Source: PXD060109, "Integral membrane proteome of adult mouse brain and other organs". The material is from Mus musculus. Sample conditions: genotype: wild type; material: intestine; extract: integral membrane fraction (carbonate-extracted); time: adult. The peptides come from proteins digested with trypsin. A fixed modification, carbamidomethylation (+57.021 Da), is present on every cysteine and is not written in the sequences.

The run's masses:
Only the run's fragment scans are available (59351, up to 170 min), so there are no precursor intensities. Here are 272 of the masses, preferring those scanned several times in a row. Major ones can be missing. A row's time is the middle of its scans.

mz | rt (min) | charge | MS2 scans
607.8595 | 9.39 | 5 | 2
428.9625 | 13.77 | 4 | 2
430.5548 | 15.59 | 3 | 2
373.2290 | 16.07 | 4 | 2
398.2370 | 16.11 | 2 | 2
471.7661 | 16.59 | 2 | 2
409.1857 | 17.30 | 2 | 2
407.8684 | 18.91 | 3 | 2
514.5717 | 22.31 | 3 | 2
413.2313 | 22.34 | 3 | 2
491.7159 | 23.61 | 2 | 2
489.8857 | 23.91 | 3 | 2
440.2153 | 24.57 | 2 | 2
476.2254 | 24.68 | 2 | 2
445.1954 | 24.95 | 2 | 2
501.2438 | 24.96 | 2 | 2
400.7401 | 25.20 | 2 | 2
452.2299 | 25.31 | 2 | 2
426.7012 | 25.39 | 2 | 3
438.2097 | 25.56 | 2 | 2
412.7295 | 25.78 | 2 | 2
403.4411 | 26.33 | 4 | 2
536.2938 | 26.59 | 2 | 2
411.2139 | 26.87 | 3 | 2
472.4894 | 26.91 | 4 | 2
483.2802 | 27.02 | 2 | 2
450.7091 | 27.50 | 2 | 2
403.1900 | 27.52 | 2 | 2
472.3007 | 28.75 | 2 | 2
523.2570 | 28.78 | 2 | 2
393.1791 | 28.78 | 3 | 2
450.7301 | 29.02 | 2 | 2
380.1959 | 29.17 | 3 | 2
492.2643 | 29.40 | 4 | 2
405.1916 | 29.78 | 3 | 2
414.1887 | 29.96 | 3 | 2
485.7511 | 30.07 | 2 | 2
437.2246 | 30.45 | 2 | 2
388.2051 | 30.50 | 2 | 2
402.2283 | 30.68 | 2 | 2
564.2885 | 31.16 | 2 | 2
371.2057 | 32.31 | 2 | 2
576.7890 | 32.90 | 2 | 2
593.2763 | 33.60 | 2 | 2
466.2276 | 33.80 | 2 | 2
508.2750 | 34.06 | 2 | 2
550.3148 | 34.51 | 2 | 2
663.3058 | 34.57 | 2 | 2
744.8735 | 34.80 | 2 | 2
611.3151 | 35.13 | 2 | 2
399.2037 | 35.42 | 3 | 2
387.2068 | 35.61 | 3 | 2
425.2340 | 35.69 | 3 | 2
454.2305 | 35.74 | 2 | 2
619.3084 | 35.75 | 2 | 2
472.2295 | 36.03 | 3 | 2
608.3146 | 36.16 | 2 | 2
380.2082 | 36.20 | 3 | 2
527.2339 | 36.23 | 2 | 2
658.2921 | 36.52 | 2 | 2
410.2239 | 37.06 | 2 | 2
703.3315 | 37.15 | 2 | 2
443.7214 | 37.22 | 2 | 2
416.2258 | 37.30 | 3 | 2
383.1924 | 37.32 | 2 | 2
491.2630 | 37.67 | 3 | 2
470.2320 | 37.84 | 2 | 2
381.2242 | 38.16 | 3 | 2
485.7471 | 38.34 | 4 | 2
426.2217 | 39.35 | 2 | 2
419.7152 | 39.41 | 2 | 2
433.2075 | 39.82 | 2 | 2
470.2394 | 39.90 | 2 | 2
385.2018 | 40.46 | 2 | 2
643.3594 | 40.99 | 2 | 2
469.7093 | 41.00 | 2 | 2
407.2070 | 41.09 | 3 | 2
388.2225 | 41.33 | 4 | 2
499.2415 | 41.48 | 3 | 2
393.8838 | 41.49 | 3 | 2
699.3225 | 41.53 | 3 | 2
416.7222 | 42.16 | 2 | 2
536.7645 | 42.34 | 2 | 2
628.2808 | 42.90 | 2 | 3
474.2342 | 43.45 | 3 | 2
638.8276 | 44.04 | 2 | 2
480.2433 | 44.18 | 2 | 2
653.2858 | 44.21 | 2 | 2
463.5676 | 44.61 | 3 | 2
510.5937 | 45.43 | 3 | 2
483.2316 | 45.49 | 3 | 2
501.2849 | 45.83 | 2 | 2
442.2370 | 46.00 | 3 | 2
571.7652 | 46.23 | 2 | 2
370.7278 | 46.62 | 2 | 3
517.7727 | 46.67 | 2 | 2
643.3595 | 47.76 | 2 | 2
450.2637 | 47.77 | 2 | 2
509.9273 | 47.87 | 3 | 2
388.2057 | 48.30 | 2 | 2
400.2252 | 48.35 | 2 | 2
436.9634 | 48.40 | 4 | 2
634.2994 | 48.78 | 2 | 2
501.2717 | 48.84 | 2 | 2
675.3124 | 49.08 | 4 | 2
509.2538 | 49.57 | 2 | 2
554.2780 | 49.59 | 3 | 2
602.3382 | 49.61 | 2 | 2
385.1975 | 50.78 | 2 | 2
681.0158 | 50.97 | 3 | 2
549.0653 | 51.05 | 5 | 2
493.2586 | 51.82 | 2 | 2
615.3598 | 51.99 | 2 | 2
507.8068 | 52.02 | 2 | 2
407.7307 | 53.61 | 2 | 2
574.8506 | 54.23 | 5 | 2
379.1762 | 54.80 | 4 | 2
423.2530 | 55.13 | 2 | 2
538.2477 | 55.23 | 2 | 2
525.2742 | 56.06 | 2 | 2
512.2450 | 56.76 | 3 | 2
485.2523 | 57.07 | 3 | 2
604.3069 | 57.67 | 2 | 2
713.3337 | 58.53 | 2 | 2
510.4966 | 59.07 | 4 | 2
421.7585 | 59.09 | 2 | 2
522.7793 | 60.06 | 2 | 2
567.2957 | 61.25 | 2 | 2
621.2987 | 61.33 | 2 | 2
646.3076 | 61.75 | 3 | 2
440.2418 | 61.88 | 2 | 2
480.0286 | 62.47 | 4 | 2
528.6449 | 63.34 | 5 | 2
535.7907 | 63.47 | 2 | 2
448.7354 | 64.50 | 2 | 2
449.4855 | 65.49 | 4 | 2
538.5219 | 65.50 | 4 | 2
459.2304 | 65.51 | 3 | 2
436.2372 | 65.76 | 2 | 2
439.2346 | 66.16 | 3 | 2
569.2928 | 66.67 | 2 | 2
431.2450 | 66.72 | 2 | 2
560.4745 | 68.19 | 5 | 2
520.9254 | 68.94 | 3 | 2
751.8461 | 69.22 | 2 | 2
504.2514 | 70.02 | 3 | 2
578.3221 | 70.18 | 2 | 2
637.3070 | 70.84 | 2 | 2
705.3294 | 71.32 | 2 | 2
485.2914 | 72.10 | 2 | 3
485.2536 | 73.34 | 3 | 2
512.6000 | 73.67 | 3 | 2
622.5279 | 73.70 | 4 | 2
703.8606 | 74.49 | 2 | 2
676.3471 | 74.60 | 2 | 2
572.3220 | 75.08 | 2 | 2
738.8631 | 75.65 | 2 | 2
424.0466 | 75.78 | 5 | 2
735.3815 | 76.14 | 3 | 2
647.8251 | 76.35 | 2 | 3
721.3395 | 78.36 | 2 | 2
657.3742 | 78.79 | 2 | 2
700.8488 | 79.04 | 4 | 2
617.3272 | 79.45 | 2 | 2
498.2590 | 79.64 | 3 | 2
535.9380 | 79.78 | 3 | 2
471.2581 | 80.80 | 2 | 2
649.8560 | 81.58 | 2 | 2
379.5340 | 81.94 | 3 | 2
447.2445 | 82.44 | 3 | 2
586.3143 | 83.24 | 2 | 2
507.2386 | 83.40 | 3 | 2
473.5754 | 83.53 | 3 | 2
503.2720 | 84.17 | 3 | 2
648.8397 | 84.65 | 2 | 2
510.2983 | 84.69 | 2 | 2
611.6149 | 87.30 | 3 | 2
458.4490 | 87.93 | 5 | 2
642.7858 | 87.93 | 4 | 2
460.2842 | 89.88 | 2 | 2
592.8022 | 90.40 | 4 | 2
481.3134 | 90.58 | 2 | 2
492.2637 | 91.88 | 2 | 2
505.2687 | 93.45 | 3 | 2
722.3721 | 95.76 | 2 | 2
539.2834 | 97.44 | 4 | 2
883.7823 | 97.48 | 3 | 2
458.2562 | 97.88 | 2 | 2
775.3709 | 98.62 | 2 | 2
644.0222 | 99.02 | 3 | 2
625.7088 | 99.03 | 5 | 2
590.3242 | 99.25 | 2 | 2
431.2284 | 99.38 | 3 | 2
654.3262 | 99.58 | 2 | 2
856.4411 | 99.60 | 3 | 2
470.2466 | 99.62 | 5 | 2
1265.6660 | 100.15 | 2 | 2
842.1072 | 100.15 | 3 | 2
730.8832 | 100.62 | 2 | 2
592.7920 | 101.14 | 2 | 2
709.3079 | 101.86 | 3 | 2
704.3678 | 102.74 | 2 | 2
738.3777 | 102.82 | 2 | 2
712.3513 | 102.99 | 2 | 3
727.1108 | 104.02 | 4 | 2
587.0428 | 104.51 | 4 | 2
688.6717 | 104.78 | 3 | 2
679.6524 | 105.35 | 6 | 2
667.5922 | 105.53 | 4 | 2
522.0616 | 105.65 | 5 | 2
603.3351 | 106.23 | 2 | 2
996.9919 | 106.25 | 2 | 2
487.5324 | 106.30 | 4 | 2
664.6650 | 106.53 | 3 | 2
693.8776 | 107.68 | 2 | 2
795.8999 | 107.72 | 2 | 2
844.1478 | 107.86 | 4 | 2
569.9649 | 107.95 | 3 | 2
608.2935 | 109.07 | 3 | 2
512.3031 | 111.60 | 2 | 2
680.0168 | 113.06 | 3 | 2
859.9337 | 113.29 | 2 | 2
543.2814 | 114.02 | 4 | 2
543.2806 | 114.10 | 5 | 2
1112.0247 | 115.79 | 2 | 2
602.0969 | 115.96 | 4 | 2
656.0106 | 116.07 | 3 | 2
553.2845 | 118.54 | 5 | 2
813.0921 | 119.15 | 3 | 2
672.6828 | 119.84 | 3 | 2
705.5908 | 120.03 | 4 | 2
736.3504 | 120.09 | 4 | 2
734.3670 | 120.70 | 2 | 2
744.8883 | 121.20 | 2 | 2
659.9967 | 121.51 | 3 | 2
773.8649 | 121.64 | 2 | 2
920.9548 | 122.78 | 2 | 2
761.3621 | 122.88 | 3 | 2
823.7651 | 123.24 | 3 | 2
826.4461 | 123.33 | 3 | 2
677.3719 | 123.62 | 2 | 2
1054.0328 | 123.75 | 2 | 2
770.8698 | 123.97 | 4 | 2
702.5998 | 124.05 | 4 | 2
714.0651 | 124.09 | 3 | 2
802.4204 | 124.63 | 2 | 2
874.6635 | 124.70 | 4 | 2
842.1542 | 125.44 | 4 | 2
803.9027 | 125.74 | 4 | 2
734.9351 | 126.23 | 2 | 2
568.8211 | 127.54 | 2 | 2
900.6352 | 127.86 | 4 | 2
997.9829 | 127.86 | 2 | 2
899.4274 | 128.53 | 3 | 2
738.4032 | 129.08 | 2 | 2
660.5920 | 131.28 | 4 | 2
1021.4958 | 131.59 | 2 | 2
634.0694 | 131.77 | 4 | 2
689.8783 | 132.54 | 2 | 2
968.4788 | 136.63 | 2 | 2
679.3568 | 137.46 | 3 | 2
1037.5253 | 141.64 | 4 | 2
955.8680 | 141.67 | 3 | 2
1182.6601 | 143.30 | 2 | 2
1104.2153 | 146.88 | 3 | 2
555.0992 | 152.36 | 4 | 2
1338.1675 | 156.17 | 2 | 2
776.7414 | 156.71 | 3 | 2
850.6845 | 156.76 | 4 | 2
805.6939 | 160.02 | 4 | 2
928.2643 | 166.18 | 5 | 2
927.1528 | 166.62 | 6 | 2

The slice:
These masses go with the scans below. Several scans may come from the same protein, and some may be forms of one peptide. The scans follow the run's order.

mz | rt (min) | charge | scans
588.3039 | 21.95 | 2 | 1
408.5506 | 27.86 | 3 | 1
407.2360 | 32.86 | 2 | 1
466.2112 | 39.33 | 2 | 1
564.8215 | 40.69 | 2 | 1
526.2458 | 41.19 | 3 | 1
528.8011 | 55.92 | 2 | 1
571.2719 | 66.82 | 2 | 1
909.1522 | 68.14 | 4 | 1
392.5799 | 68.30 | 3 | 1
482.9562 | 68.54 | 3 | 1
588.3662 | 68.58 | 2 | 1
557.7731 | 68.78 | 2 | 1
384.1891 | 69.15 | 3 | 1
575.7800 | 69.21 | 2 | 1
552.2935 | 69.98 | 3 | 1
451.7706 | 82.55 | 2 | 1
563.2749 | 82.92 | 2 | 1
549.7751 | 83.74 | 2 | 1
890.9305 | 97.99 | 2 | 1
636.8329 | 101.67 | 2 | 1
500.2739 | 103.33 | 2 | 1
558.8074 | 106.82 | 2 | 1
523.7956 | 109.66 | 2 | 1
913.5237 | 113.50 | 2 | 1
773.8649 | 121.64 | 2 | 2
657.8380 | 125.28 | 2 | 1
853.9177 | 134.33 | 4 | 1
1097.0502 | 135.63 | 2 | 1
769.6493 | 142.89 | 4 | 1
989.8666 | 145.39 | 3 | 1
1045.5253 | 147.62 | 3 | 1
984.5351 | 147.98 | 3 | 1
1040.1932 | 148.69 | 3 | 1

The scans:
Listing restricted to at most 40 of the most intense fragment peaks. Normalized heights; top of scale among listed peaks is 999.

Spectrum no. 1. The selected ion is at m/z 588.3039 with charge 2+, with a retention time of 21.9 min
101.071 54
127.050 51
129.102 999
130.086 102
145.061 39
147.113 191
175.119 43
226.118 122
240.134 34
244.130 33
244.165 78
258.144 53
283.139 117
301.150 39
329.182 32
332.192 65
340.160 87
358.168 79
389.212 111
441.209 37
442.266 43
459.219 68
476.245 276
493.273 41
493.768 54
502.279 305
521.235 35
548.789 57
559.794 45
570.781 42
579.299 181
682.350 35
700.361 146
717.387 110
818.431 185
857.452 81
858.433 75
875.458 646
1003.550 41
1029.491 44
Candidate: GDKGTQLSGGQK (secure)
From: ATP-dependent translocase ABCB1 (Abcb1a, P21447) (or a close relative)
Annotated peaks: [(101.07, "immonium Q"), (129.10, "y1-H2O"), (130.09, "y1-NH3"), (145.06, "a2"), (147.11, "y1"), (244.13, "internal DK"), (258.14, "y2-NH3"), (283.14, "b3-H2O"), (301.15, "b3"), (329.18, "internal QLS"), (332.19, "y3"), (340.16, "b4-H2O"), (358.17, "b4"), (389.21, "y4"), (441.21, "b5-H2O"), (459.22, "b5"), (476.25, "y5"), (493.27, "y10-H2O(2+)"), (493.77, "y10-NH3(2+)"), (502.28, "y10(2+)"), (559.79, "y11(2+)"), (579.30, "precursor-H2O(2+)"), (682.35, "b7-H2O"), (700.36, "b7"), (717.39, "y7"), (818.43, "y8"), (857.45, "y9-H2O"), (858.43, "y9-NH3"), (875.46, "y9"), (1003.55, "y10"), (1029.49, "b11")]

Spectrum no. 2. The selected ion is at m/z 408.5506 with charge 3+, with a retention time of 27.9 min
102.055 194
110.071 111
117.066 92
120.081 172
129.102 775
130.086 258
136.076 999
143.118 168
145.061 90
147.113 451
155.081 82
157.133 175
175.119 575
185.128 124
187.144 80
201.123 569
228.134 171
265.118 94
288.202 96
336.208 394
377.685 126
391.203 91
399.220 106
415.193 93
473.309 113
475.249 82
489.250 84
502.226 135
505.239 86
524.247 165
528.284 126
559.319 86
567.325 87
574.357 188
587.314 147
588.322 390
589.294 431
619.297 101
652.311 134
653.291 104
Candidate: EREIETYKR (probable)
From: ATP-binding cassette sub-family G member 5 (Abcg5, Q99PE8)
Annotated peaks: [(102.06, "a1"), (136.08, "immonium Y"), (175.12, "y1"), (415.19, "b3"), (528.28, "b4"), (567.33, "y4")]

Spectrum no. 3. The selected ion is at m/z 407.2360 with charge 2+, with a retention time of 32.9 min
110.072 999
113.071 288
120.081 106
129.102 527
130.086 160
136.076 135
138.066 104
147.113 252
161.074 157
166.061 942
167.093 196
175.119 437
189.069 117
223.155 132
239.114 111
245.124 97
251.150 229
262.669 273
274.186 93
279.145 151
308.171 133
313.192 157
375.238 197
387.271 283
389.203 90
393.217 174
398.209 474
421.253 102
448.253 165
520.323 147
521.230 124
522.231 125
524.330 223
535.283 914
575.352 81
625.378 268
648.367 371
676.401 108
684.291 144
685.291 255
Candidate: HTLSISR (uncertain); alternatively HTLPFAK (outside chance)
More than one sequence is compatible with the scan.
Annotated peaks (first sequence): [(110.07, "immonium H"), (175.12, "y1"), (239.11, "b2"), (245.12, "y2-NH3"), (375.24, "y3"), (575.35, "y5"), (676.40, "y6")]

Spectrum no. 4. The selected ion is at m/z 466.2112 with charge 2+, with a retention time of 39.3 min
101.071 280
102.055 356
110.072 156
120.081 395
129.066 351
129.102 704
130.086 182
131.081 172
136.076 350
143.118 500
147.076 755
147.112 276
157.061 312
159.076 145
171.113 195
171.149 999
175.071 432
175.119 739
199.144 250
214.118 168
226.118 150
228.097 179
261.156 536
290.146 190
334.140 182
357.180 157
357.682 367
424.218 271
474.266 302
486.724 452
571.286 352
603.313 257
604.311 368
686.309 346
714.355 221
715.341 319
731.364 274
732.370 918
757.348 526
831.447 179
Candidate: SSADFYNK (secure)
From: ATP-binding cassette sub-family G member 5 (Abcg5, Q99PE8)
Annotated peaks: [(120.08, "immonium F"), (129.10, "y1-H2O"), (130.09, "y1-NH3"), (136.08, "immonium Y"), (147.08, "a2"), (147.11, "y1"), (157.06, "b2-H2O"), (175.07, "b2"), (228.10, "b3-H2O"), (261.16, "y2"), (334.14, "internal ADF"), (424.22, "y3"), (571.29, "y4"), (686.31, "y5"), (757.35, "y6")]

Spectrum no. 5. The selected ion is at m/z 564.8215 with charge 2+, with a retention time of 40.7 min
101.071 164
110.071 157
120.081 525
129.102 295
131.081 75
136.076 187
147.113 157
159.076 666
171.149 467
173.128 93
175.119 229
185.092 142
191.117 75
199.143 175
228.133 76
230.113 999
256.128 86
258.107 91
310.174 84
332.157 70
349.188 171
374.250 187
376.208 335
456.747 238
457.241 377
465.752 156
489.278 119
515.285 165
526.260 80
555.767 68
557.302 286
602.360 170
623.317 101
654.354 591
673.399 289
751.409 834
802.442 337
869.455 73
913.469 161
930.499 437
Candidate: VVQEALDKAR (secure)
From: ATP-dependent translocase ABCB1 (Abcb1a, P21447) (or a close relative)
Annotated peaks: [(101.07, "immonium Q"), (171.15, "a2"), (175.12, "y1"), (199.14, "b2"), (310.17, "b3-NH3"), (374.25, "y3"), (456.75, "y8-H2O(2+)"), (457.24, "y8-NH3(2+)"), (465.75, "y8(2+)"), (489.28, "y4"), (515.29, "y9(2+)"), (602.36, "y5"), (673.40, "y6"), (802.44, "y7"), (913.47, "y8-NH3"), (930.50, "y8")]
Probable second peptide in the scan: TGAFPPPQGQK (2+, m/z 564.30): y1 147.11, b2 159.08, b3 230.11, y5 557.30, y6 654.35, y7 751.41

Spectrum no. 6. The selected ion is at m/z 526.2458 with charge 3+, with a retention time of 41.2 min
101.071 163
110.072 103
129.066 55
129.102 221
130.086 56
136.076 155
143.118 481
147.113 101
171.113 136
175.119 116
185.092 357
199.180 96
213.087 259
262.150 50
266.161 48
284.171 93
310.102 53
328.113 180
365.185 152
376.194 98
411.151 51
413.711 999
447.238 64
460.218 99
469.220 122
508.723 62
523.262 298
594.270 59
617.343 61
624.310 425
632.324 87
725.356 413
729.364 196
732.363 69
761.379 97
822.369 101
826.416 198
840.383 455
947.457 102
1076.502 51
Candidate: AVSDQESQDGLYHK (secure)
From: ATP-binding cassette sub-family G member 5 (Abcg5, Q99PE8)
Annotated peaks: [(101.07, "immonium Q"), (110.07, "immonium H"), (129.10, "y1-H2O"), (130.09, "y1-NH3"), (136.08, "immonium Y"), (143.12, "a2"), (147.11, "y1"), (171.11, "b2"), (266.16, "y2-H2O"), (284.17, "y2"), (447.24, "y3"), (594.27, "y10-NH3(2+)"), (617.34, "y5"), (732.36, "y6"), (947.46, "y8"), (1076.50, "y9")]

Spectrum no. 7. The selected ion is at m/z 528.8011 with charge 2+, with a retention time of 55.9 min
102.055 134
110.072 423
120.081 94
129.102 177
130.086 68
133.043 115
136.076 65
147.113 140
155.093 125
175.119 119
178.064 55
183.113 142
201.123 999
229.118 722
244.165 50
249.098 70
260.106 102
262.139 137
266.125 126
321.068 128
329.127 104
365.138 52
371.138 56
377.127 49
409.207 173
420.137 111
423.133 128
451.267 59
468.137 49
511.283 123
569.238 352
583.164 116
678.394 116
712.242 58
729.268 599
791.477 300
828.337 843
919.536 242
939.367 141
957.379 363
Candidate: HQIVQYLR (secure)
From: Mitoguardin 2 (Miga2, Q8BK03)
Annotated peaks: [(110.07, "immonium H"), (136.08, "immonium Y"), (175.12, "y1"), (249.10, "b2-NH3"), (266.13, "b2"), (451.27, "y3"), (678.39, "y5"), (791.48, "y6"), (919.54, "y7")]
Probable second peptide in the scan: VEVCCFDK (2+, m/z 528.73): y1 147.11, b2 229.12, y2 262.14, y3 409.21, y4 569.24, y5 729.27, y6 828.34, y7 957.38

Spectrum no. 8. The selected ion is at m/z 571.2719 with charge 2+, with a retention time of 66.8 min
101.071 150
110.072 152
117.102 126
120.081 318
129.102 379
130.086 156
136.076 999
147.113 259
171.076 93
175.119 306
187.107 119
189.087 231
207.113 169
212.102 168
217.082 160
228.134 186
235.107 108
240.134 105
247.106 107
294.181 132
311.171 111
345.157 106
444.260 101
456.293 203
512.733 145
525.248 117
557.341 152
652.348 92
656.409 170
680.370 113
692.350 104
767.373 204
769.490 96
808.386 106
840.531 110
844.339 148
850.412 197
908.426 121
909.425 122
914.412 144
Candidate: VQM[Oxidation]LECAFK (secure)
From: ATP-binding cassette sub-family G member 5 (Abcg5, Q99PE8)
Annotated peaks: [(101.07, "immonium Q"), (120.08, "immonium F"), (129.10, "y1-H2O"), (130.09, "y1-NH3"), (147.11, "y1"), (228.13, "b2"), (294.18, "y2"), (311.17, "b3-CH4SO"), (512.73, "y8-H2O(2+)"), (525.25, "y4"), (767.37, "y6"), (850.41, "y7-CH4SO"), (914.41, "y7")]
Probable second peptide in the scan: ATQALVLAPTR (2+, m/z 570.84): y1 175.12, y4 444.26, y5 557.34, y6 656.41, y7 769.49, y8 840.53

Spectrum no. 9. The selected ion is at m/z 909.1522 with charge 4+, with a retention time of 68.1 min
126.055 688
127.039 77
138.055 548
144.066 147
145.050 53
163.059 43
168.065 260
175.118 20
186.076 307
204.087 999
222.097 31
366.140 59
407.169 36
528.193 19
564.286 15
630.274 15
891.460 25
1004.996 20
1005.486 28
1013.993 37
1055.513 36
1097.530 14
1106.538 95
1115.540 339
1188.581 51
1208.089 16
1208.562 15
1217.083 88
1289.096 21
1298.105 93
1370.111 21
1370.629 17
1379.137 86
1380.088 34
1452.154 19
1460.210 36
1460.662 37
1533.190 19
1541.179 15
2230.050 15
Candidate: unassigned

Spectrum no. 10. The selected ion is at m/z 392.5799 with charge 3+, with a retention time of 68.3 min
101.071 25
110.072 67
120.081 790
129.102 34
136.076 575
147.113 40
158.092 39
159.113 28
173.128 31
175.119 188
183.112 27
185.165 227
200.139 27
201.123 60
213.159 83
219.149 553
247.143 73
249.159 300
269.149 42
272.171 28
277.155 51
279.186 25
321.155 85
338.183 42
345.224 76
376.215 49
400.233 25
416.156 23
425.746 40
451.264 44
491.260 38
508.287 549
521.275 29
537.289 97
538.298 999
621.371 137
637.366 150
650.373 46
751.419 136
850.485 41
Candidate: IVIVTIHQPR (secure)
From: ATP-binding cassette sub-family G member 5 (Abcg5, Q99PE8)
Annotated peaks: [(101.07, "immonium Q"), (110.07, "immonium H"), (158.09, "y1-NH3"), (175.12, "y1"), (185.17, "a2"), (213.16, "b2"), (269.15, "y4(2+)"), (272.17, "y2"), (376.22, "y6(2+)"), (400.23, "y3"), (425.75, "y7(2+)"), (537.29, "y4"), (650.37, "y5"), (751.42, "y6"), (850.49, "y7")]

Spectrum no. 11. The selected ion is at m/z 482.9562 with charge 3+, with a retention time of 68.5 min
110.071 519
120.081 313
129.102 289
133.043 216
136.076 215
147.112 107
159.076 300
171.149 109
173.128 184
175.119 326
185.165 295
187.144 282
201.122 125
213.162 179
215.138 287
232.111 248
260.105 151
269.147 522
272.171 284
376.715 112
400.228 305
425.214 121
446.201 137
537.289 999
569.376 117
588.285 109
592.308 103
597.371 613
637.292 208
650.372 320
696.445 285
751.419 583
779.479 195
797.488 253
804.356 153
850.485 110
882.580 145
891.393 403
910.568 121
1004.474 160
Against scan 10, this peptide measures about 271.13 Da heavier. Shared peaks include that scan's y1, y2, y3, y4, y4(2+), y5, y6 and y7.
Candidate: DRIVIVTIHQPR (secure)
From: ATP-binding cassette sub-family G member 5 (Abcg5, Q99PE8)
Annotated peaks: [(110.07, "immonium H"), (173.13, "internal VT-CO"), (175.12, "y1"), (187.14, "internal TI-CO"), (201.12, "internal VT"), (215.14, "internal TI"), (269.15, "y4(2+)"), (272.17, "y2"), (400.23, "y3"), (537.29, "y4"), (569.38, "a5"), (597.37, "b5"), (650.37, "y5"), (696.45, "b6"), (751.42, "y6"), (779.48, "b7-H2O"), (797.49, "b7"), (850.49, "y7"), (882.58, "a8"), (910.57, "b8")]

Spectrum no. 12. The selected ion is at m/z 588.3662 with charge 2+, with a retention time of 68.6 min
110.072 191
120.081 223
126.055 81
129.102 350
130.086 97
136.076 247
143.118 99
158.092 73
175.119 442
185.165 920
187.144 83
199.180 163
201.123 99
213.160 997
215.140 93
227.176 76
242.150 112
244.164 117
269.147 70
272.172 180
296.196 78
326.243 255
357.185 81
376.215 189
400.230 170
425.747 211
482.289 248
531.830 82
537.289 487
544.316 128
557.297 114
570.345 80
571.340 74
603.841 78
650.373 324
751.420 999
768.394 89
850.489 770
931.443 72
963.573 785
The same neutral mass as scan 10, in a different charge state and at about the same time. The peaks in common include that scan's y2, y3, y4, y5, y6, y6(2+), y7 and y7(2+).
Candidate: IVIVTIHQPR (secure)
From: ATP-binding cassette sub-family G member 5 (Abcg5, Q99PE8)
Annotated peaks: [(110.07, "immonium H"), (158.09, "y1-NH3"), (175.12, "y1"), (185.17, "a2"), (187.14, "internal TI-CO"), (201.12, "internal VT"), (213.16, "b2"), (215.14, "internal TI"), (272.17, "y2"), (326.24, "b3"), (376.22, "y6(2+)"), (400.23, "y3"), (425.75, "y7(2+)"), (482.29, "y8(2+)"), (531.83, "y9(2+)"), (537.29, "y4"), (650.37, "y5"), (751.42, "y6"), (850.49, "y7"), (963.57, "y8")]

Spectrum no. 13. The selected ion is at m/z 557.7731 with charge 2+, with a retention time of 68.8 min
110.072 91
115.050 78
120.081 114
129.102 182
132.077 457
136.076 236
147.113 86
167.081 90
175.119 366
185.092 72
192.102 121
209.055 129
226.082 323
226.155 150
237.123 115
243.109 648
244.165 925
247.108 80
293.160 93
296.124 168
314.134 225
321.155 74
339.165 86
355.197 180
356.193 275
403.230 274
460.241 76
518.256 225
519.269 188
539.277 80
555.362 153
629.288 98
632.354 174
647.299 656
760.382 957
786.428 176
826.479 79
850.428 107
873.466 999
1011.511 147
Candidate: YTAM[Oxidation]LALCR (probable)
From: ATP-binding cassette sub-family G member 5 (Abcg5, Q99PE8)
Annotated peaks: [(136.08, "immonium Y"), (175.12, "y1"), (237.12, "a2"), (247.11, "b2-H2O"), (519.27, "y4"), (632.35, "y5"), (786.43, "y7-CH4SO"), (850.43, "y7")]

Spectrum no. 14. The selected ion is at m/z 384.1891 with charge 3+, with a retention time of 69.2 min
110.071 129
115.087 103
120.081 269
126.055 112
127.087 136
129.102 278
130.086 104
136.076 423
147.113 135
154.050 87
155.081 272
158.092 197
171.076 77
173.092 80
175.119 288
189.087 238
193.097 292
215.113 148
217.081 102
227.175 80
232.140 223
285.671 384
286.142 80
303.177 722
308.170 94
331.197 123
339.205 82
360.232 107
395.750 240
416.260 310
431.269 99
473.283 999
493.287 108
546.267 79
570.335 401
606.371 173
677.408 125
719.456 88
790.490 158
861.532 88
Candidate: SELFQHFDK (probable)
From: ATP-binding cassette sub-family G member 5 (Abcg5, Q99PE8)
Annotated peaks: [(110.07, "immonium H"), (120.08, "immonium F"), (129.10, "y1-H2O"), (130.09, "y1-NH3"), (147.11, "y1"), (189.09, "a2"), (217.08, "b2"), (546.27, "y4")]
Probable second peptide in the scan: GKGHLLLAATPGLAGR (4+, m/z 383.73): y1 175.12, y2 232.14, y3 303.18, y4 416.26, y5 473.28, b5 493.29, y6 570.34, b6 606.37, b7 719.46, b8 790.49, b9 861.53

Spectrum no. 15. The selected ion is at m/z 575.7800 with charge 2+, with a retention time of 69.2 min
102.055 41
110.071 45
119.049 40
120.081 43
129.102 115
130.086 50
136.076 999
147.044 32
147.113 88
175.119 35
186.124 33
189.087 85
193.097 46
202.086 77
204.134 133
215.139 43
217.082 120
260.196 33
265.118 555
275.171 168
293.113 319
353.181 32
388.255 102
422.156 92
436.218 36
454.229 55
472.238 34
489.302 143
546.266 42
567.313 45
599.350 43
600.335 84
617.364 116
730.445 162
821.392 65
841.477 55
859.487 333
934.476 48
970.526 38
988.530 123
Same neutral mass as scan 14, in a different charge state and at about the same time. The peaks in common include that scan's b2, y1 and y4.
Candidate: SELFQHFDK (probable)
From: ATP-binding cassette sub-family G member 5 (Abcg5, Q99PE8)
Annotated peaks: [(102.06, "immonium E"), (110.07, "immonium H"), (120.08, "immonium F"), (129.10, "y1-H2O"), (130.09, "y1-NH3"), (147.11, "y1"), (189.09, "a2"), (217.08, "b2"), (546.27, "y4"), (821.39, "y6"), (934.48, "y7")]

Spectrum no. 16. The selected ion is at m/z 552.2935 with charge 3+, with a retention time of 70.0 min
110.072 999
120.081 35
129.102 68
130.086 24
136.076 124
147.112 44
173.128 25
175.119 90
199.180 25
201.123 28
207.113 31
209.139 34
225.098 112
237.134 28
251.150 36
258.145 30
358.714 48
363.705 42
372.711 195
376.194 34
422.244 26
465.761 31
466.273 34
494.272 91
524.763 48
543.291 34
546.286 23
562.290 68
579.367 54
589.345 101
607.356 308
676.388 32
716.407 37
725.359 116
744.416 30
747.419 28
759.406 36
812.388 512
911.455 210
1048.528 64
Candidate: HSLGVLHVSYSVSNR (secure)
From: ATP-binding cassette sub-family G member 5 (Abcg5, Q99PE8)
Annotated peaks: [(110.07, "immonium H"), (136.08, "immonium Y"), (173.13, "internal SL-CO"), (175.12, "y1"), (201.12, "internal SL"), (209.14, "internal HV-CO"), (225.10, "b2"), (237.13, "internal HV"), (251.15, "internal LH"), (258.15, "internal SLG"), (363.71, "b7-H2O(2+)"), (372.71, "b7(2+)"), (376.19, "y3"), (422.24, "b8(2+)"), (465.76, "b9(2+)"), (466.27, "a5"), (494.27, "b5"), (524.76, "y9(2+)"), (546.29, "precursor-H2O(3+)"), (562.29, "y5"), (589.35, "b6-H2O"), (607.36, "b6"), (725.36, "y6"), (744.42, "b7"), (759.41, "y14(2+)"), (812.39, "y7"), (911.46, "y8")]

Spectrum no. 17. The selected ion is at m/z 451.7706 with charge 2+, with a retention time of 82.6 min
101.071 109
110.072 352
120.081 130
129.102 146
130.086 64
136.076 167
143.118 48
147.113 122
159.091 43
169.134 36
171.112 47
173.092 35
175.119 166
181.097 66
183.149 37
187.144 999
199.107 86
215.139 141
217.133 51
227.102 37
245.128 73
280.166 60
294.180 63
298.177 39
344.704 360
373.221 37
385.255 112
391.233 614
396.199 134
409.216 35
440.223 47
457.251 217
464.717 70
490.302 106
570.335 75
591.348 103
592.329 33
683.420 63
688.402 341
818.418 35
Candidate: TLPTVPFK (secure)
From: ATP-binding cassette sub-family G member 5 (Abcg5, Q99PE8)
Annotated peaks: [(120.08, "immonium F"), (129.10, "y1-H2O"), (130.09, "y1-NH3"), (147.11, "y1"), (171.11, "internal PT-CO"), (181.10, "internal PT-H2O"), (187.14, "a2"), (199.11, "internal PT"), (215.14, "b2"), (217.13, "internal PF-CO"), (245.13, "internal PF"), (280.17, "internal PTV-H2O"), (294.18, "y2"), (298.18, "internal PTV"), (344.70, "y6(2+)"), (373.22, "y3-H2O"), (391.23, "y3"), (490.30, "y4"), (591.35, "y5"), (688.40, "y6")]

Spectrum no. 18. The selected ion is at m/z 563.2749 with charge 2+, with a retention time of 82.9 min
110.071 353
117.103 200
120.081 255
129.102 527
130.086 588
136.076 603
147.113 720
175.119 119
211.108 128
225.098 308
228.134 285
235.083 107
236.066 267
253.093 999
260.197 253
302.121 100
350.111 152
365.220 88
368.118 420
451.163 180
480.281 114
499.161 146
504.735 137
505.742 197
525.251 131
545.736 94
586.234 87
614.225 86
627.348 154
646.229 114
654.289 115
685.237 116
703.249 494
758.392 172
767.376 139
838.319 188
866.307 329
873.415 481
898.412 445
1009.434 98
Relative to scan 8, the neutral mass is about 15.99 Da lighter. The peaks in common include scan 8's b2, y1, y4 and y6. Moved by the same mass: scan 8's y7 to 898.41.
Candidate: VQMLECAFK (secure)
From: ATP-binding cassette sub-family G member 5 (Abcg5, Q99PE8)
Annotated peaks: [(120.08, "immonium F"), (129.10, "y1-H2O"), (130.09, "y1-NH3"), (147.11, "y1"), (211.11, "b2-NH3"), (228.13, "b2"), (365.22, "y3"), (504.74, "y8-H2O(2+)"), (525.25, "y4"), (654.29, "y5"), (767.38, "y6"), (898.41, "y7"), (1009.43, "y8-NH3")]
Probable second peptide in the scan: DHDMFGYIK (2+, m/z 563.25): b2 253.09, y2 260.20, b3 368.12, y4 480.28, b4 499.16, y5 627.35, b5 646.23, b6 703.25, y6 758.39, b7 866.31, y7 873.42

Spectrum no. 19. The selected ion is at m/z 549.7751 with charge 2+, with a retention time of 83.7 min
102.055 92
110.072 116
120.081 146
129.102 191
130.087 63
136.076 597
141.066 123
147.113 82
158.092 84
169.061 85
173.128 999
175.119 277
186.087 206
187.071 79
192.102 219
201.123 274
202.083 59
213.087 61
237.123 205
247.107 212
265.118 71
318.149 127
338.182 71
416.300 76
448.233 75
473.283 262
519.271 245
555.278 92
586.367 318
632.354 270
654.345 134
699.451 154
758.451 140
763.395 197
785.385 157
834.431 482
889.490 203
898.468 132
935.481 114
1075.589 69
Against scan 13, the neutral mass is about 16.00 Da lighter. The peaks in common include that scan's y1, y4 and y5. Moved by the same mass: that scan's y7 to 834.43.
Candidate: YTAMLALCR (secure)
From: ATP-binding cassette sub-family G member 5 (Abcg5, Q99PE8)
Annotated peaks: [(136.08, "immonium Y"), (158.09, "y1-NH3"), (175.12, "y1"), (237.12, "a2"), (247.11, "b2-H2O"), (265.12, "b2"), (448.23, "y3"), (519.27, "y4"), (632.35, "y5"), (763.40, "y6"), (834.43, "y7"), (935.48, "y8")]
Probable second peptide in the scan: ANAGEESVMNLDKLR (3+, m/z 549.61): b2 186.09, y3 416.30, y6 758.45, y7 889.49, y9 1075.59

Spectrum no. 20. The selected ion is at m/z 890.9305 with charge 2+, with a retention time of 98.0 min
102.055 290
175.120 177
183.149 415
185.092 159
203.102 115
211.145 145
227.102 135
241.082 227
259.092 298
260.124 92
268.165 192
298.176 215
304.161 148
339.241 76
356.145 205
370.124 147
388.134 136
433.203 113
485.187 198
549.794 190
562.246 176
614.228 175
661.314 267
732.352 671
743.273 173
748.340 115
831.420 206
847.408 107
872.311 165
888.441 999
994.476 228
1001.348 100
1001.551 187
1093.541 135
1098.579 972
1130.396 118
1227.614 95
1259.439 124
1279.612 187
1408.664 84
Candidate: TGTLEGEVFVNGCELR (probable)
From: ATP-binding cassette sub-family G member 5 (Abcg5, Q99PE8)
Annotated peaks: [(102.06, "immonium E"), (175.12, "y1"), (260.12, "b3"), (748.34, "y6"), (847.41, "y7"), (994.48, "y8"), (1093.54, "y9"), (1279.61, "y11"), (1408.66, "y12")]
Probable second peptide in the scan: TTIPEEEEEEEEEPIGVAVEEER (3+, m/z 891.40): b2 203.10, y2 304.16, y3 433.20, y4 562.25, y5 661.31, y6 732.35, y7 831.42, y8 888.44, y10 1098.58, y11 1227.61

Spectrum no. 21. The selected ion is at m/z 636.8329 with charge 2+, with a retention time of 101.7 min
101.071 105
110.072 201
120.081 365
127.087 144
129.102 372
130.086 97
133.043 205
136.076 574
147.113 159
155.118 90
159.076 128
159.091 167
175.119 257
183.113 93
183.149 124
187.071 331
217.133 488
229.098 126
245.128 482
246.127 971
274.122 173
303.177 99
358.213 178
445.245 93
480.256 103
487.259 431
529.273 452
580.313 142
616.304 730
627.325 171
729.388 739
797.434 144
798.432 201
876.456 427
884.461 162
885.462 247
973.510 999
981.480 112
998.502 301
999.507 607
Candidate: GELPFLSPEGAR (secure)
From: ATP-binding cassette sub-family G member 5 (Abcg5, Q99PE8)
Annotated peaks: [(120.08, "immonium F"), (159.08, "a2"), (175.12, "y1"), (187.07, "b2"), (217.13, "internal PF-CO"), (245.13, "internal PF"), (303.18, "y3"), (358.21, "internal LPF"), (445.25, "internal PFLS"), (487.26, "y9(2+)"), (529.27, "y5"), (616.30, "y6"), (729.39, "y7"), (876.46, "y8"), (973.51, "y9")]
Probable second peptide in the scan: CLNSGLFFASR (2+, m/z 636.31): b2 274.12, y4 480.26, y5 627.33, y7 797.43, y8 884.46, y9 998.50

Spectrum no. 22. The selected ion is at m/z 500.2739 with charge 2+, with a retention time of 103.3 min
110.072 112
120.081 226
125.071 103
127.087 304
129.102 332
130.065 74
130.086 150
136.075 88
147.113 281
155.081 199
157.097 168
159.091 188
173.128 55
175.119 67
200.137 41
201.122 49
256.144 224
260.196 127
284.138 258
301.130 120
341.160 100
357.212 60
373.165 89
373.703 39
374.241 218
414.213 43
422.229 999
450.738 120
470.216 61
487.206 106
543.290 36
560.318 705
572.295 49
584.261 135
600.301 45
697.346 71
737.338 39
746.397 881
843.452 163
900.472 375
Candidate: VGPWWNIK (secure)
From: ATP-binding cassette sub-family G member 5 (Abcg5, Q99PE8)
Annotated peaks: [(127.09, "internal GP-CO"), (129.10, "a2"), (130.09, "y1-NH3"), (147.11, "y1"), (155.08, "internal GP"), (157.10, "b2"), (159.09, "immonium W"), (256.14, "internal PW-CO"), (260.20, "y2"), (284.14, "internal PW"), (301.13, "internal WN"), (341.16, "internal GPW"), (357.21, "y3-NH3"), (373.17, "internal WW"), (373.70, "y5(2+)"), (374.24, "y3"), (414.21, "internal WNI"), (422.23, "y6(2+)"), (450.74, "y7(2+)"), (470.22, "internal PWW"), (487.21, "internal WWN"), (543.29, "y4-NH3"), (560.32, "y4"), (584.26, "internal PWWN"), (697.35, "internal PWWNI"), (746.40, "y5"), (843.45, "y6"), (900.47, "y7")]

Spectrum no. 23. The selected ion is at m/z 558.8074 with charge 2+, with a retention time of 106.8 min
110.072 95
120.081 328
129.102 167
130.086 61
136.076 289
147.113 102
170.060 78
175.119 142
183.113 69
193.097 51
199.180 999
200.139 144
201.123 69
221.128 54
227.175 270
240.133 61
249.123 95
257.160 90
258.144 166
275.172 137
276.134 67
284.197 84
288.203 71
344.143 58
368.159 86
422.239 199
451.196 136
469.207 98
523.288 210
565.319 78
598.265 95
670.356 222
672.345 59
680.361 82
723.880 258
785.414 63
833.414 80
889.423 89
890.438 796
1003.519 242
Candidate: ILGYFTFQK (secure)
From: ATP-binding cassette sub-family G member 5 (Abcg5, Q99PE8)
Annotated peaks: [(120.08, "immonium F"), (129.10, "y1-H2O"), (130.09, "y1-NH3"), (136.08, "immonium Y"), (147.11, "y1"), (199.18, "a2"), (221.13, "internal FT-CO"), (227.18, "b2"), (249.12, "internal FT"), (257.16, "y2-H2O"), (258.14, "y2-NH3"), (275.17, "y2"), (276.13, "internal FQ"), (284.20, "b3"), (368.16, "internal GYF"), (422.24, "y3"), (469.21, "internal GYFT"), (523.29, "y4"), (670.36, "y5"), (833.41, "y6"), (890.44, "y7"), (1003.52, "y8")]

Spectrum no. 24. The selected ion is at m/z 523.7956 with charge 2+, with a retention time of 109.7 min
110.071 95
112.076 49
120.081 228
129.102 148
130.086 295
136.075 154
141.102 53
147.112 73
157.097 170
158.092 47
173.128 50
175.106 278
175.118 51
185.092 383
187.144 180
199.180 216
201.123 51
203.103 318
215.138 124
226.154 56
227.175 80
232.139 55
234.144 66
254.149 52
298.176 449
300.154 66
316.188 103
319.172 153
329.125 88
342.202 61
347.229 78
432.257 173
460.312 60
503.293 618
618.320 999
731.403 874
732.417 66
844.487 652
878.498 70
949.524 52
Candidate: TTLLDAISGR (secure)
From: ATP-binding cassette sub-family G member 5 (Abcg5, Q99PE8)
Annotated peaks: [(158.09, "y1-NH3"), (173.13, "internal IS-CO"), (175.11, "a2"), (175.12, "y1"), (185.09, "b2-H2O"), (187.14, "internal TL-CO"), (199.18, "internal LL-CO"), (201.12, "internal IS"), (203.10, "b2"), (215.14, "internal TL"), (227.18, "internal LL"), (232.14, "y2"), (298.18, "b3-H2O"), (300.15, "internal LDA"), (316.19, "b3"), (319.17, "y3"), (342.20, "internal LLD"), (432.26, "y4"), (503.29, "y5"), (618.32, "y6"), (731.40, "y7"), (844.49, "y8")]

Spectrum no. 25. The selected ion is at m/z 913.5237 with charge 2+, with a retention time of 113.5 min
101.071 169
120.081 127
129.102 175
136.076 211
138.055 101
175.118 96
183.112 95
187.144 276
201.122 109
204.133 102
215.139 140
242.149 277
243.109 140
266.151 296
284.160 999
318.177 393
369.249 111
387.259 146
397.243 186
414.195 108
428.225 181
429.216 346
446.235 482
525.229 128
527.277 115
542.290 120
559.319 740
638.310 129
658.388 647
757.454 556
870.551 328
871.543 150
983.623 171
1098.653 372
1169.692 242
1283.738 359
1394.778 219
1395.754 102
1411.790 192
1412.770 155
Candidate: LSTIQNADLIVVIQNGK (secure)
From: ATP-dependent translocase ABCB1 (Abcb1a, P21447)
Annotated peaks: [(101.07, "immonium Q"), (129.10, "y1-H2O"), (183.11, "b2-H2O"), (187.14, "internal TI-CO"), (201.12, "b2"), (204.13, "y2"), (215.14, "internal TI"), (242.15, "internal IQ"), (243.11, "internal QN"), (284.16, "b3-H2O"), (318.18, "y3"), (397.24, "b4-H2O"), (414.20, "internal NADL"), (428.23, "y4-H2O"), (429.22, "y4-NH3"), (446.24, "y4"), (542.29, "y5-NH3"), (559.32, "y5"), (658.39, "y6"), (757.45, "y7"), (870.55, "y8"), (983.62, "y9"), (1098.65, "y10"), (1169.69, "y11"), (1283.74, "y12"), (1394.78, "y13-NH3"), (1411.79, "y13")]

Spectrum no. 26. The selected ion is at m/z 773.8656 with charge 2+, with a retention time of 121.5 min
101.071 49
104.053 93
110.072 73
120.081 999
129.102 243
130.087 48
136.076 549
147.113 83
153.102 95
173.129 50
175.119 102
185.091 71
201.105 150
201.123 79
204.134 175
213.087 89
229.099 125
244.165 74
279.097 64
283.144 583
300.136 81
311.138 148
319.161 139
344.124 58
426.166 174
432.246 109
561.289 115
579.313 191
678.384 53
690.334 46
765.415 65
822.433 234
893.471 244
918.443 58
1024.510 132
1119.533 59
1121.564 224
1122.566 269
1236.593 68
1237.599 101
Candidate: FYDPMAGSVFLDGK (secure)
From: ATP-dependent translocase ABCB1 (Abcb1a, P21447) (or a close relative)
Annotated peaks: [(104.05, "immonium M"), (120.08, "immonium F"), (129.10, "y1-H2O"), (130.09, "y1-NH3"), (136.08, "immonium Y"), (147.11, "y1"), (185.09, "internal DP-CO"), (201.11, "internal PM-CO"), (204.13, "y2"), (213.09, "internal DP"), (229.10, "internal PM"), (279.10, "internal YD"), (283.14, "a2"), (300.14, "internal PMA"), (311.14, "b2"), (319.16, "y3"), (344.12, "internal DPM"), (426.17, "b3"), (432.25, "y4"), (561.29, "y11(2+)"), (579.31, "y5"), (678.38, "y6"), (765.42, "y7"), (822.43, "y8"), (893.47, "y9"), (1024.51, "y10"), (1121.56, "y11"), (1122.57, "y11 isotope"), (1236.59, "y12"), (1237.60, "y12 isotope")]

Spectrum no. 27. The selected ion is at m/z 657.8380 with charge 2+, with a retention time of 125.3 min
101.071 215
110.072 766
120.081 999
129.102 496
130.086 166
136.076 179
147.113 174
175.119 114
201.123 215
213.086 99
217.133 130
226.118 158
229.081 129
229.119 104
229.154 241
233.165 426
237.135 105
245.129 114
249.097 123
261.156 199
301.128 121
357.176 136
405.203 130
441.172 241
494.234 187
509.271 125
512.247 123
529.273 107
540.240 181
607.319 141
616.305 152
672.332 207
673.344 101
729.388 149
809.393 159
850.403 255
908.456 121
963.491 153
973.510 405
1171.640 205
Compared with scan 21, the neutral mass is about 42.01 Da heavier. Recurring here: scan 21's y1, y5, y6, y7 and y9. Shifted by that mass: scan 21's b2 to 229.08.
Candidate: [Acetyl]-GELPFLSPEGAR (secure)
From: ATP-binding cassette sub-family G member 5 (Abcg5, Q99PE8)
Annotated peaks: [(120.08, "immonium F"), (175.12, "y1"), (229.08, "b2"), (512.25, "y5-NH3"), (529.27, "y5"), (616.31, "y6"), (729.39, "y7"), (973.51, "y9")]

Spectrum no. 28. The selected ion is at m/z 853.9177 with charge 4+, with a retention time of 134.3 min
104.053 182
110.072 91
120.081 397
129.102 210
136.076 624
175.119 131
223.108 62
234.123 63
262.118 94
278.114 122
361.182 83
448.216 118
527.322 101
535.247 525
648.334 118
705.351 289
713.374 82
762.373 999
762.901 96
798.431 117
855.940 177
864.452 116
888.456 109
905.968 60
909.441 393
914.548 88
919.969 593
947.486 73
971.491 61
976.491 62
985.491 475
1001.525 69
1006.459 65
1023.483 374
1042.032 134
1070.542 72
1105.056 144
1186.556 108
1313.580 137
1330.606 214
Candidate: KVEAVMTELSLSHVADQMIGSYNFGGISSGER (secure)
From: ATP-binding cassette sub-family G member 5 (Abcg5, Q99PE8)
Annotated peaks: [(104.05, "immonium M"), (110.07, "immonium H"), (120.08, "immonium F"), (136.08, "immonium Y"), (175.12, "y1"), (234.12, "internal NF-CO"), (262.12, "internal NF"), (278.11, "internal YN"), (361.18, "y3"), (448.22, "y4"), (527.32, "b5"), (535.25, "y5"), (648.33, "y6"), (705.35, "y7"), (713.37, "b13(2+)"), (762.37, "y8"), (762.90, "b14(2+)"), (798.43, "b15(2+)"), (855.94, "b16(2+)"), (888.46, "b8"), (909.44, "y9"), (919.97, "b17(2+)"), (976.49, "b18-H2O(2+)"), (985.49, "b18(2+)"), (1001.53, "b9"), (1006.46, "y10-NH3"), (1023.48, "y10"), (1042.03, "b19(2+)"), (1070.54, "b20(2+)"), (1105.06, "b21-H2O(2+)"), (1186.56, "y11"), (1313.58, "y13-NH3"), (1330.61, "y13")]

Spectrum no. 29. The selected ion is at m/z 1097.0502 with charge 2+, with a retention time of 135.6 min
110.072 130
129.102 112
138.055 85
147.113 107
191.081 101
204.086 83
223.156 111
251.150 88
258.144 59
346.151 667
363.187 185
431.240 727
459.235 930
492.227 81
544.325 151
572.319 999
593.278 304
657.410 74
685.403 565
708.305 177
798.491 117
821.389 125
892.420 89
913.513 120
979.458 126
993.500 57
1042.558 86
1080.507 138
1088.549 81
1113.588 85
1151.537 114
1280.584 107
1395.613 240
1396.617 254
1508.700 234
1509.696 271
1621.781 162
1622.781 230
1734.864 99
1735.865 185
Candidate: [Gln->pyro-Glu]-QPHILLLDEATSALDTESEK (secure)
From: ATP-dependent translocase ABCB1 (Abcb1a, P21447) (or a close relative)
Annotated peaks: [(110.07, "immonium H"), (129.10, "y1-H2O"), (147.11, "y1"), (191.08, "b2-H2O"), (223.16, "internal HI-CO"), (251.15, "internal HI"), (258.14, "y2-H2O"), (346.15, "b3"), (363.19, "y3"), (431.24, "a4"), (459.24, "b4"), (492.23, "y4"), (544.33, "a5"), (572.32, "b5"), (593.28, "y5"), (657.41, "a6"), (685.40, "b6"), (708.31, "y6"), (798.49, "b7"), (821.39, "y7"), (892.42, "y8"), (913.51, "b8"), (979.46, "y9"), (1042.56, "b9"), (1080.51, "y10"), (1113.59, "b10"), (1151.54, "y11"), (1280.58, "y12"), (1395.61, "y13"), (1396.62, "y13 isotope"), (1508.70, "y14"), (1509.70, "y14 isotope"), (1621.78, "y15"), (1622.78, "y15 isotope"), (1734.86, "y16"), (1735.87, "y16 isotope")]

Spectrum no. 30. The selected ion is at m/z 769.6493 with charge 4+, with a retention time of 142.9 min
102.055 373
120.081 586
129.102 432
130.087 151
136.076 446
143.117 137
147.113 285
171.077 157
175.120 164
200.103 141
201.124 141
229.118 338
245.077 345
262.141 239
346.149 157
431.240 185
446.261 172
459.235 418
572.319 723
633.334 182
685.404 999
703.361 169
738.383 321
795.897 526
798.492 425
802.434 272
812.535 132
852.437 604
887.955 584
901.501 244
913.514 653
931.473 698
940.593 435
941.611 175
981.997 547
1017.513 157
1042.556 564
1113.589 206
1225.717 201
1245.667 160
Against scan 29, this peptide measures about 882.48 Da heavier. The peaks in common include scan 29's b4, b5, b6, b7, b8, b9, b10 and y1. Shifted by that mass: scan 29's y3 to 1245.67 (y11 here).
Candidate: [Gln->pyro-Glu]-QPHILLLDEATSALDTESEKVVQEALDK (secure)
From: ATP-dependent translocase ABCB1 (Abcb1a, P21447) (or a close relative)
Annotated peaks: [(102.06, "immonium E"), (129.10, "y1-H2O"), (130.09, "y1-NH3"), (147.11, "y1"), (201.12, "internal LD-CO"), (229.12, "internal LD"), (245.08, "internal DE"), (262.14, "y2"), (346.15, "b3"), (431.24, "a4"), (446.26, "y4"), (459.24, "b4"), (572.32, "b5"), (685.40, "b6"), (703.36, "y6"), (738.38, "y13(2+)"), (795.90, "y14(2+)"), (798.49, "b7"), (802.43, "y7"), (852.44, "y15(2+)"), (887.96, "y16(2+)"), (901.50, "y8"), (913.51, "b8"), (931.47, "y17(2+)"), (982.00, "y18(2+)"), (1017.51, "y19(2+)"), (1042.56, "b9"), (1113.59, "b10"), (1245.67, "y11")]

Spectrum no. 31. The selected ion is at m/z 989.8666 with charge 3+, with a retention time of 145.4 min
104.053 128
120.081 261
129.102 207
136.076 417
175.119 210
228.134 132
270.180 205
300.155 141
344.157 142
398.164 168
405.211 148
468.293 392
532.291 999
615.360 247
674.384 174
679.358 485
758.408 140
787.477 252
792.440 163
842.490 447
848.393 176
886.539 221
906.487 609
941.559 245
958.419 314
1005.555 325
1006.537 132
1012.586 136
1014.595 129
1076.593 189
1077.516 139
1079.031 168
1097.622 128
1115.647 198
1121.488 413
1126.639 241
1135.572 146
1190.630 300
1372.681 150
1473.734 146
Candidate: VGLLYQLVGATPYTGMLNAVNLFPM[Oxidation]LR (secure)
From: ATP-binding cassette sub-family G member 5 (Abcg5, Q99PE8)
Annotated peaks: [(104.05, "immonium M"), (120.08, "immonium F"), (129.10, "a2"), (136.08, "immonium Y"), (175.12, "y1"), (228.13, "internal LN"), (270.18, "b3"), (405.21, "internal LYQ"), (468.29, "y4-CH4SO"), (532.29, "y4"), (615.36, "y5-CH4SO"), (674.38, "b6"), (679.36, "y5"), (787.48, "b7"), (792.44, "y6"), (842.49, "y7-CH4SO"), (886.54, "b8"), (906.49, "y7"), (941.56, "y8-CH4SO"), (1005.56, "y8"), (1012.59, "y9-CH4SO"), (1014.60, "b10"), (1076.59, "y9"), (1097.62, "b11-H2O"), (1115.65, "b11"), (1126.64, "y10-CH4SO"), (1190.63, "y10")]

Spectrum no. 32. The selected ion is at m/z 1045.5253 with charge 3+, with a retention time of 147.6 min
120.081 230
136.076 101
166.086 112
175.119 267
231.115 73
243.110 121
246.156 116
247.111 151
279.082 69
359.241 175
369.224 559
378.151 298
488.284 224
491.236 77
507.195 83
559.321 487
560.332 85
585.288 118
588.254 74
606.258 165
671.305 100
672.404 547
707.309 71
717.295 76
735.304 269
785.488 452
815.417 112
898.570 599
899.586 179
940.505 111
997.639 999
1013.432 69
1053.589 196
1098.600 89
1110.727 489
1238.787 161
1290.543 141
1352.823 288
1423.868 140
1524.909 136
Candidate: VM[Oxidation]MLDEPTTGLDCMTANQIVLLLAELAR (favoured); alternatively VMM[Oxidation]LDEPTTGLDCMTANQIVLLLAELAR (outside chance)
The site of the modification is ambiguous.
From: ATP-binding cassette sub-family G member 5 (Abcg5, Q99PE8)
Annotated peaks (first sequence): [(175.12, "y1"), (243.11, "internal NQ"), (246.16, "y2"), (247.11, "b2"), (279.08, "internal M[Oxidation]M"), (359.24, "y3"), (378.15, "b3"), (488.28, "y4"), (491.24, "b4"), (507.20, "internal M[Oxidation]MLD"), (559.32, "y5"), (585.29, "internal PTTGLD"), (588.25, "b5-H2O"), (606.26, "b5"), (671.31, "b6-CH4SO"), (672.40, "y6"), (707.31, "a6"), (717.30, "b6-H2O"), (735.30, "b6"), (785.49, "y7"), (898.57, "y8"), (997.64, "y9"), (1110.73, "y10"), (1238.79, "y11"), (1352.82, "y12"), (1423.87, "y13"), (1524.91, "y14")]

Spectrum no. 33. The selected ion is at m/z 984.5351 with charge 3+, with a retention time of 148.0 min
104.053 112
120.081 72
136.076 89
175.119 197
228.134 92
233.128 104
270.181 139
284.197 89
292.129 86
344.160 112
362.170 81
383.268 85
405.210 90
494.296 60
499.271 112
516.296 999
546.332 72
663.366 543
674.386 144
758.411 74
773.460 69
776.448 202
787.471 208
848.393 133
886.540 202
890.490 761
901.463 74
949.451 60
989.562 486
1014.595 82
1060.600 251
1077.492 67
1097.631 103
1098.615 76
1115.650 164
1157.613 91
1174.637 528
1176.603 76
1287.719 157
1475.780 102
Against scan 31, this peptide measures about 15.99 Da lighter. The peaks in common include scan 31's b3, b6, b7, b8, b10, b11 and y1. Moved by the same mass: scan 31's y4 to 516.30, y5 to 663.37, y6 to 776.45, y7 to 890.49, y8 to 989.56.
Candidate: VGLLYQLVGATPYTGMLNAVNLFPMLR (secure)
From: ATP-binding cassette sub-family G member 5 (Abcg5, Q99PE8)
Annotated peaks: [(104.05, "immonium M"), (120.08, "immonium F"), (136.08, "immonium Y"), (175.12, "y1"), (228.13, "internal LN"), (270.18, "b3"), (284.20, "internal GLL"), (292.13, "internal YQ"), (344.16, "internal TPY-H2O"), (362.17, "internal TPY"), (383.27, "b4"), (405.21, "internal LYQ"), (499.27, "y4-NH3"), (516.30, "y4"), (546.33, "b5"), (663.37, "y5"), (674.39, "b6"), (776.45, "y6"), (787.47, "b7"), (886.54, "b8"), (890.49, "y7"), (989.56, "y8"), (1014.60, "b10"), (1060.60, "y9"), (1097.63, "b11-H2O"), (1098.62, "b11-NH3"), (1115.65, "b11"), (1157.61, "y10-NH3"), (1174.64, "y10"), (1287.72, "y11"), (1475.78, "y13")]

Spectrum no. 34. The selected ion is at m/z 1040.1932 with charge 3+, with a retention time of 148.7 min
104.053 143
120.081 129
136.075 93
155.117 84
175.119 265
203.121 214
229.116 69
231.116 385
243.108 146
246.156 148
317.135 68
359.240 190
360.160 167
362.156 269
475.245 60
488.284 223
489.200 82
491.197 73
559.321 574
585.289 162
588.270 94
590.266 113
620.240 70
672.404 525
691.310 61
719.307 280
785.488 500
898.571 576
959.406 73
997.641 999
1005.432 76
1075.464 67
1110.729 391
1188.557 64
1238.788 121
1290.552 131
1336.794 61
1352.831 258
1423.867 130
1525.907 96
Candidate: VMMLDEPTTGLDCMTANQIVLLLAELAR (secure)
From: ATP-binding cassette sub-family G member 5 (Abcg5, Q99PE8)
Annotated peaks: [(104.05, "immonium M"), (175.12, "y1"), (203.12, "a2"), (229.12, "internal LD"), (231.12, "b2"), (243.11, "internal NQ"), (246.16, "y2"), (359.24, "y3"), (360.16, "internal MLD"), (362.16, "b3"), (475.25, "b4"), (488.28, "y4"), (489.20, "internal MLDE"), (491.20, "internal MMLD"), (559.32, "y5"), (585.29, "internal PTTGLD"), (590.27, "b5"), (672.40, "y6"), (719.31, "b6"), (785.49, "y7"), (898.57, "y8"), (997.64, "y9"), (1110.73, "y10"), (1188.56, "b11"), (1238.79, "y11"), (1352.83, "y12"), (1423.87, "y13")]

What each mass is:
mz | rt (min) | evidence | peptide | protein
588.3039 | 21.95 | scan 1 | GDKGTQLSGGQK | Abcb1a (or a close relative)
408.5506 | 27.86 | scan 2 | EREIETYKR | Abcg5
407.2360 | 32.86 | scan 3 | HTLSISR (uncertain) | -
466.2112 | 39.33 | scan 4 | SSADFYNK | Abcg5
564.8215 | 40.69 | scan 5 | VVQEALDKAR | Abcb1a (or a close relative)
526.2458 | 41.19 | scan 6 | AVSDQESQDGLYHK | Abcg5
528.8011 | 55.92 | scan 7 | HQIVQYLR | Miga2
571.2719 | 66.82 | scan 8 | VQM[Oxidation]LECAFK | Abcg5
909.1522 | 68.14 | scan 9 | unknown | -
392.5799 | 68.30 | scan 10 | IVIVTIHQPR | Abcg5
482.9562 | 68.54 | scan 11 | DRIVIVTIHQPR | Abcg5
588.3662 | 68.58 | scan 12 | IVIVTIHQPR | Abcg5
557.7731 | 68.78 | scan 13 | YTAM[Oxidation]LALCR | Abcg5
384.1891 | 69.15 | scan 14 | SELFQHFDK | Abcg5
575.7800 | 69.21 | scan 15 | SELFQHFDK | Abcg5
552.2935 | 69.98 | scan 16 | HSLGVLHVSYSVSNR | Abcg5
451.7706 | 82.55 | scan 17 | TLPTVPFK | Abcg5
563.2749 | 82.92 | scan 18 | VQMLECAFK | Abcg5
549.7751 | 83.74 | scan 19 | YTAMLALCR | Abcg5
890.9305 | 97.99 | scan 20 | TGTLEGEVFVNGCELR | Abcg5
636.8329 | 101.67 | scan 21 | GELPFLSPEGAR | Abcg5
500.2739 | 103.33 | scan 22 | VGPWWNIK | Abcg5
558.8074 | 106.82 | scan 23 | ILGYFTFQK | Abcg5
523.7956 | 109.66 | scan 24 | TTLLDAISGR | Abcg5
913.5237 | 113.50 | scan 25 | LSTIQNADLIVVIQNGK | Abcb1a
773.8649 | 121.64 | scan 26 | FYDPMAGSVFLDGK | Abcb1a (or a close relative)
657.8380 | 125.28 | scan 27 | [Acetyl]-GELPFLSPEGAR | Abcg5
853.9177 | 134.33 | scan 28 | KVEAVMTELSLSHVADQMIGSYNFGGISSGER | Abcg5
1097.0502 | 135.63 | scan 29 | [Gln->pyro-Glu]-QPHILLLDEATSALDTESEK | Abcb1a (or a close relative)
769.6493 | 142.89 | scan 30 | [Gln->pyro-Glu]-QPHILLLDEATSALDTESEKVVQEALDK | Abcb1a (or a close relative)
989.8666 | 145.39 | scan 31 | VGLLYQLVGATPYTGMLNAVNLFPM[Oxidation]LR | Abcg5
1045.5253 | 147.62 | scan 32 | VM[Oxidation]MLDEPTTGLDCMTANQIVLLLAELAR (site uncertain) | Abcg5
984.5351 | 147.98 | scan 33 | VGLLYQLVGATPYTGMLNAVNLFPMLR | Abcg5
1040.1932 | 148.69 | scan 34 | VMMLDEPTTGLDCMTANQIVLLLAELAR | Abcg5

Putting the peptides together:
- Scans 1, 5, 25, 26, 29 and 30: 6 peptides of ATP-dependent translocase ABCB1 (Abcb1a, P21447). These scans cover residues 1082-1095, 1166-1177, 1189-1218 and 1230-1246 of its 1276 residues. 5 of the peptides could also come from a close relative.
- Scans 2, 4, 6, 8, 10, 11, 12, 13, 14, 15, 16, 17, 18, 19, 20, 21, 22, 23, 24, 27, 28, 31, 32, 33 and 34: 18 peptides of ATP-binding cassette sub-family G member 5 (Abcg5, Q99PE8). These scans cover residues 2-13, 37-59, 94-103, 107-122, 151-199, 214-241, 243-263, 314-331, 351-358, 421-461 and 562-570 of its 652 residues.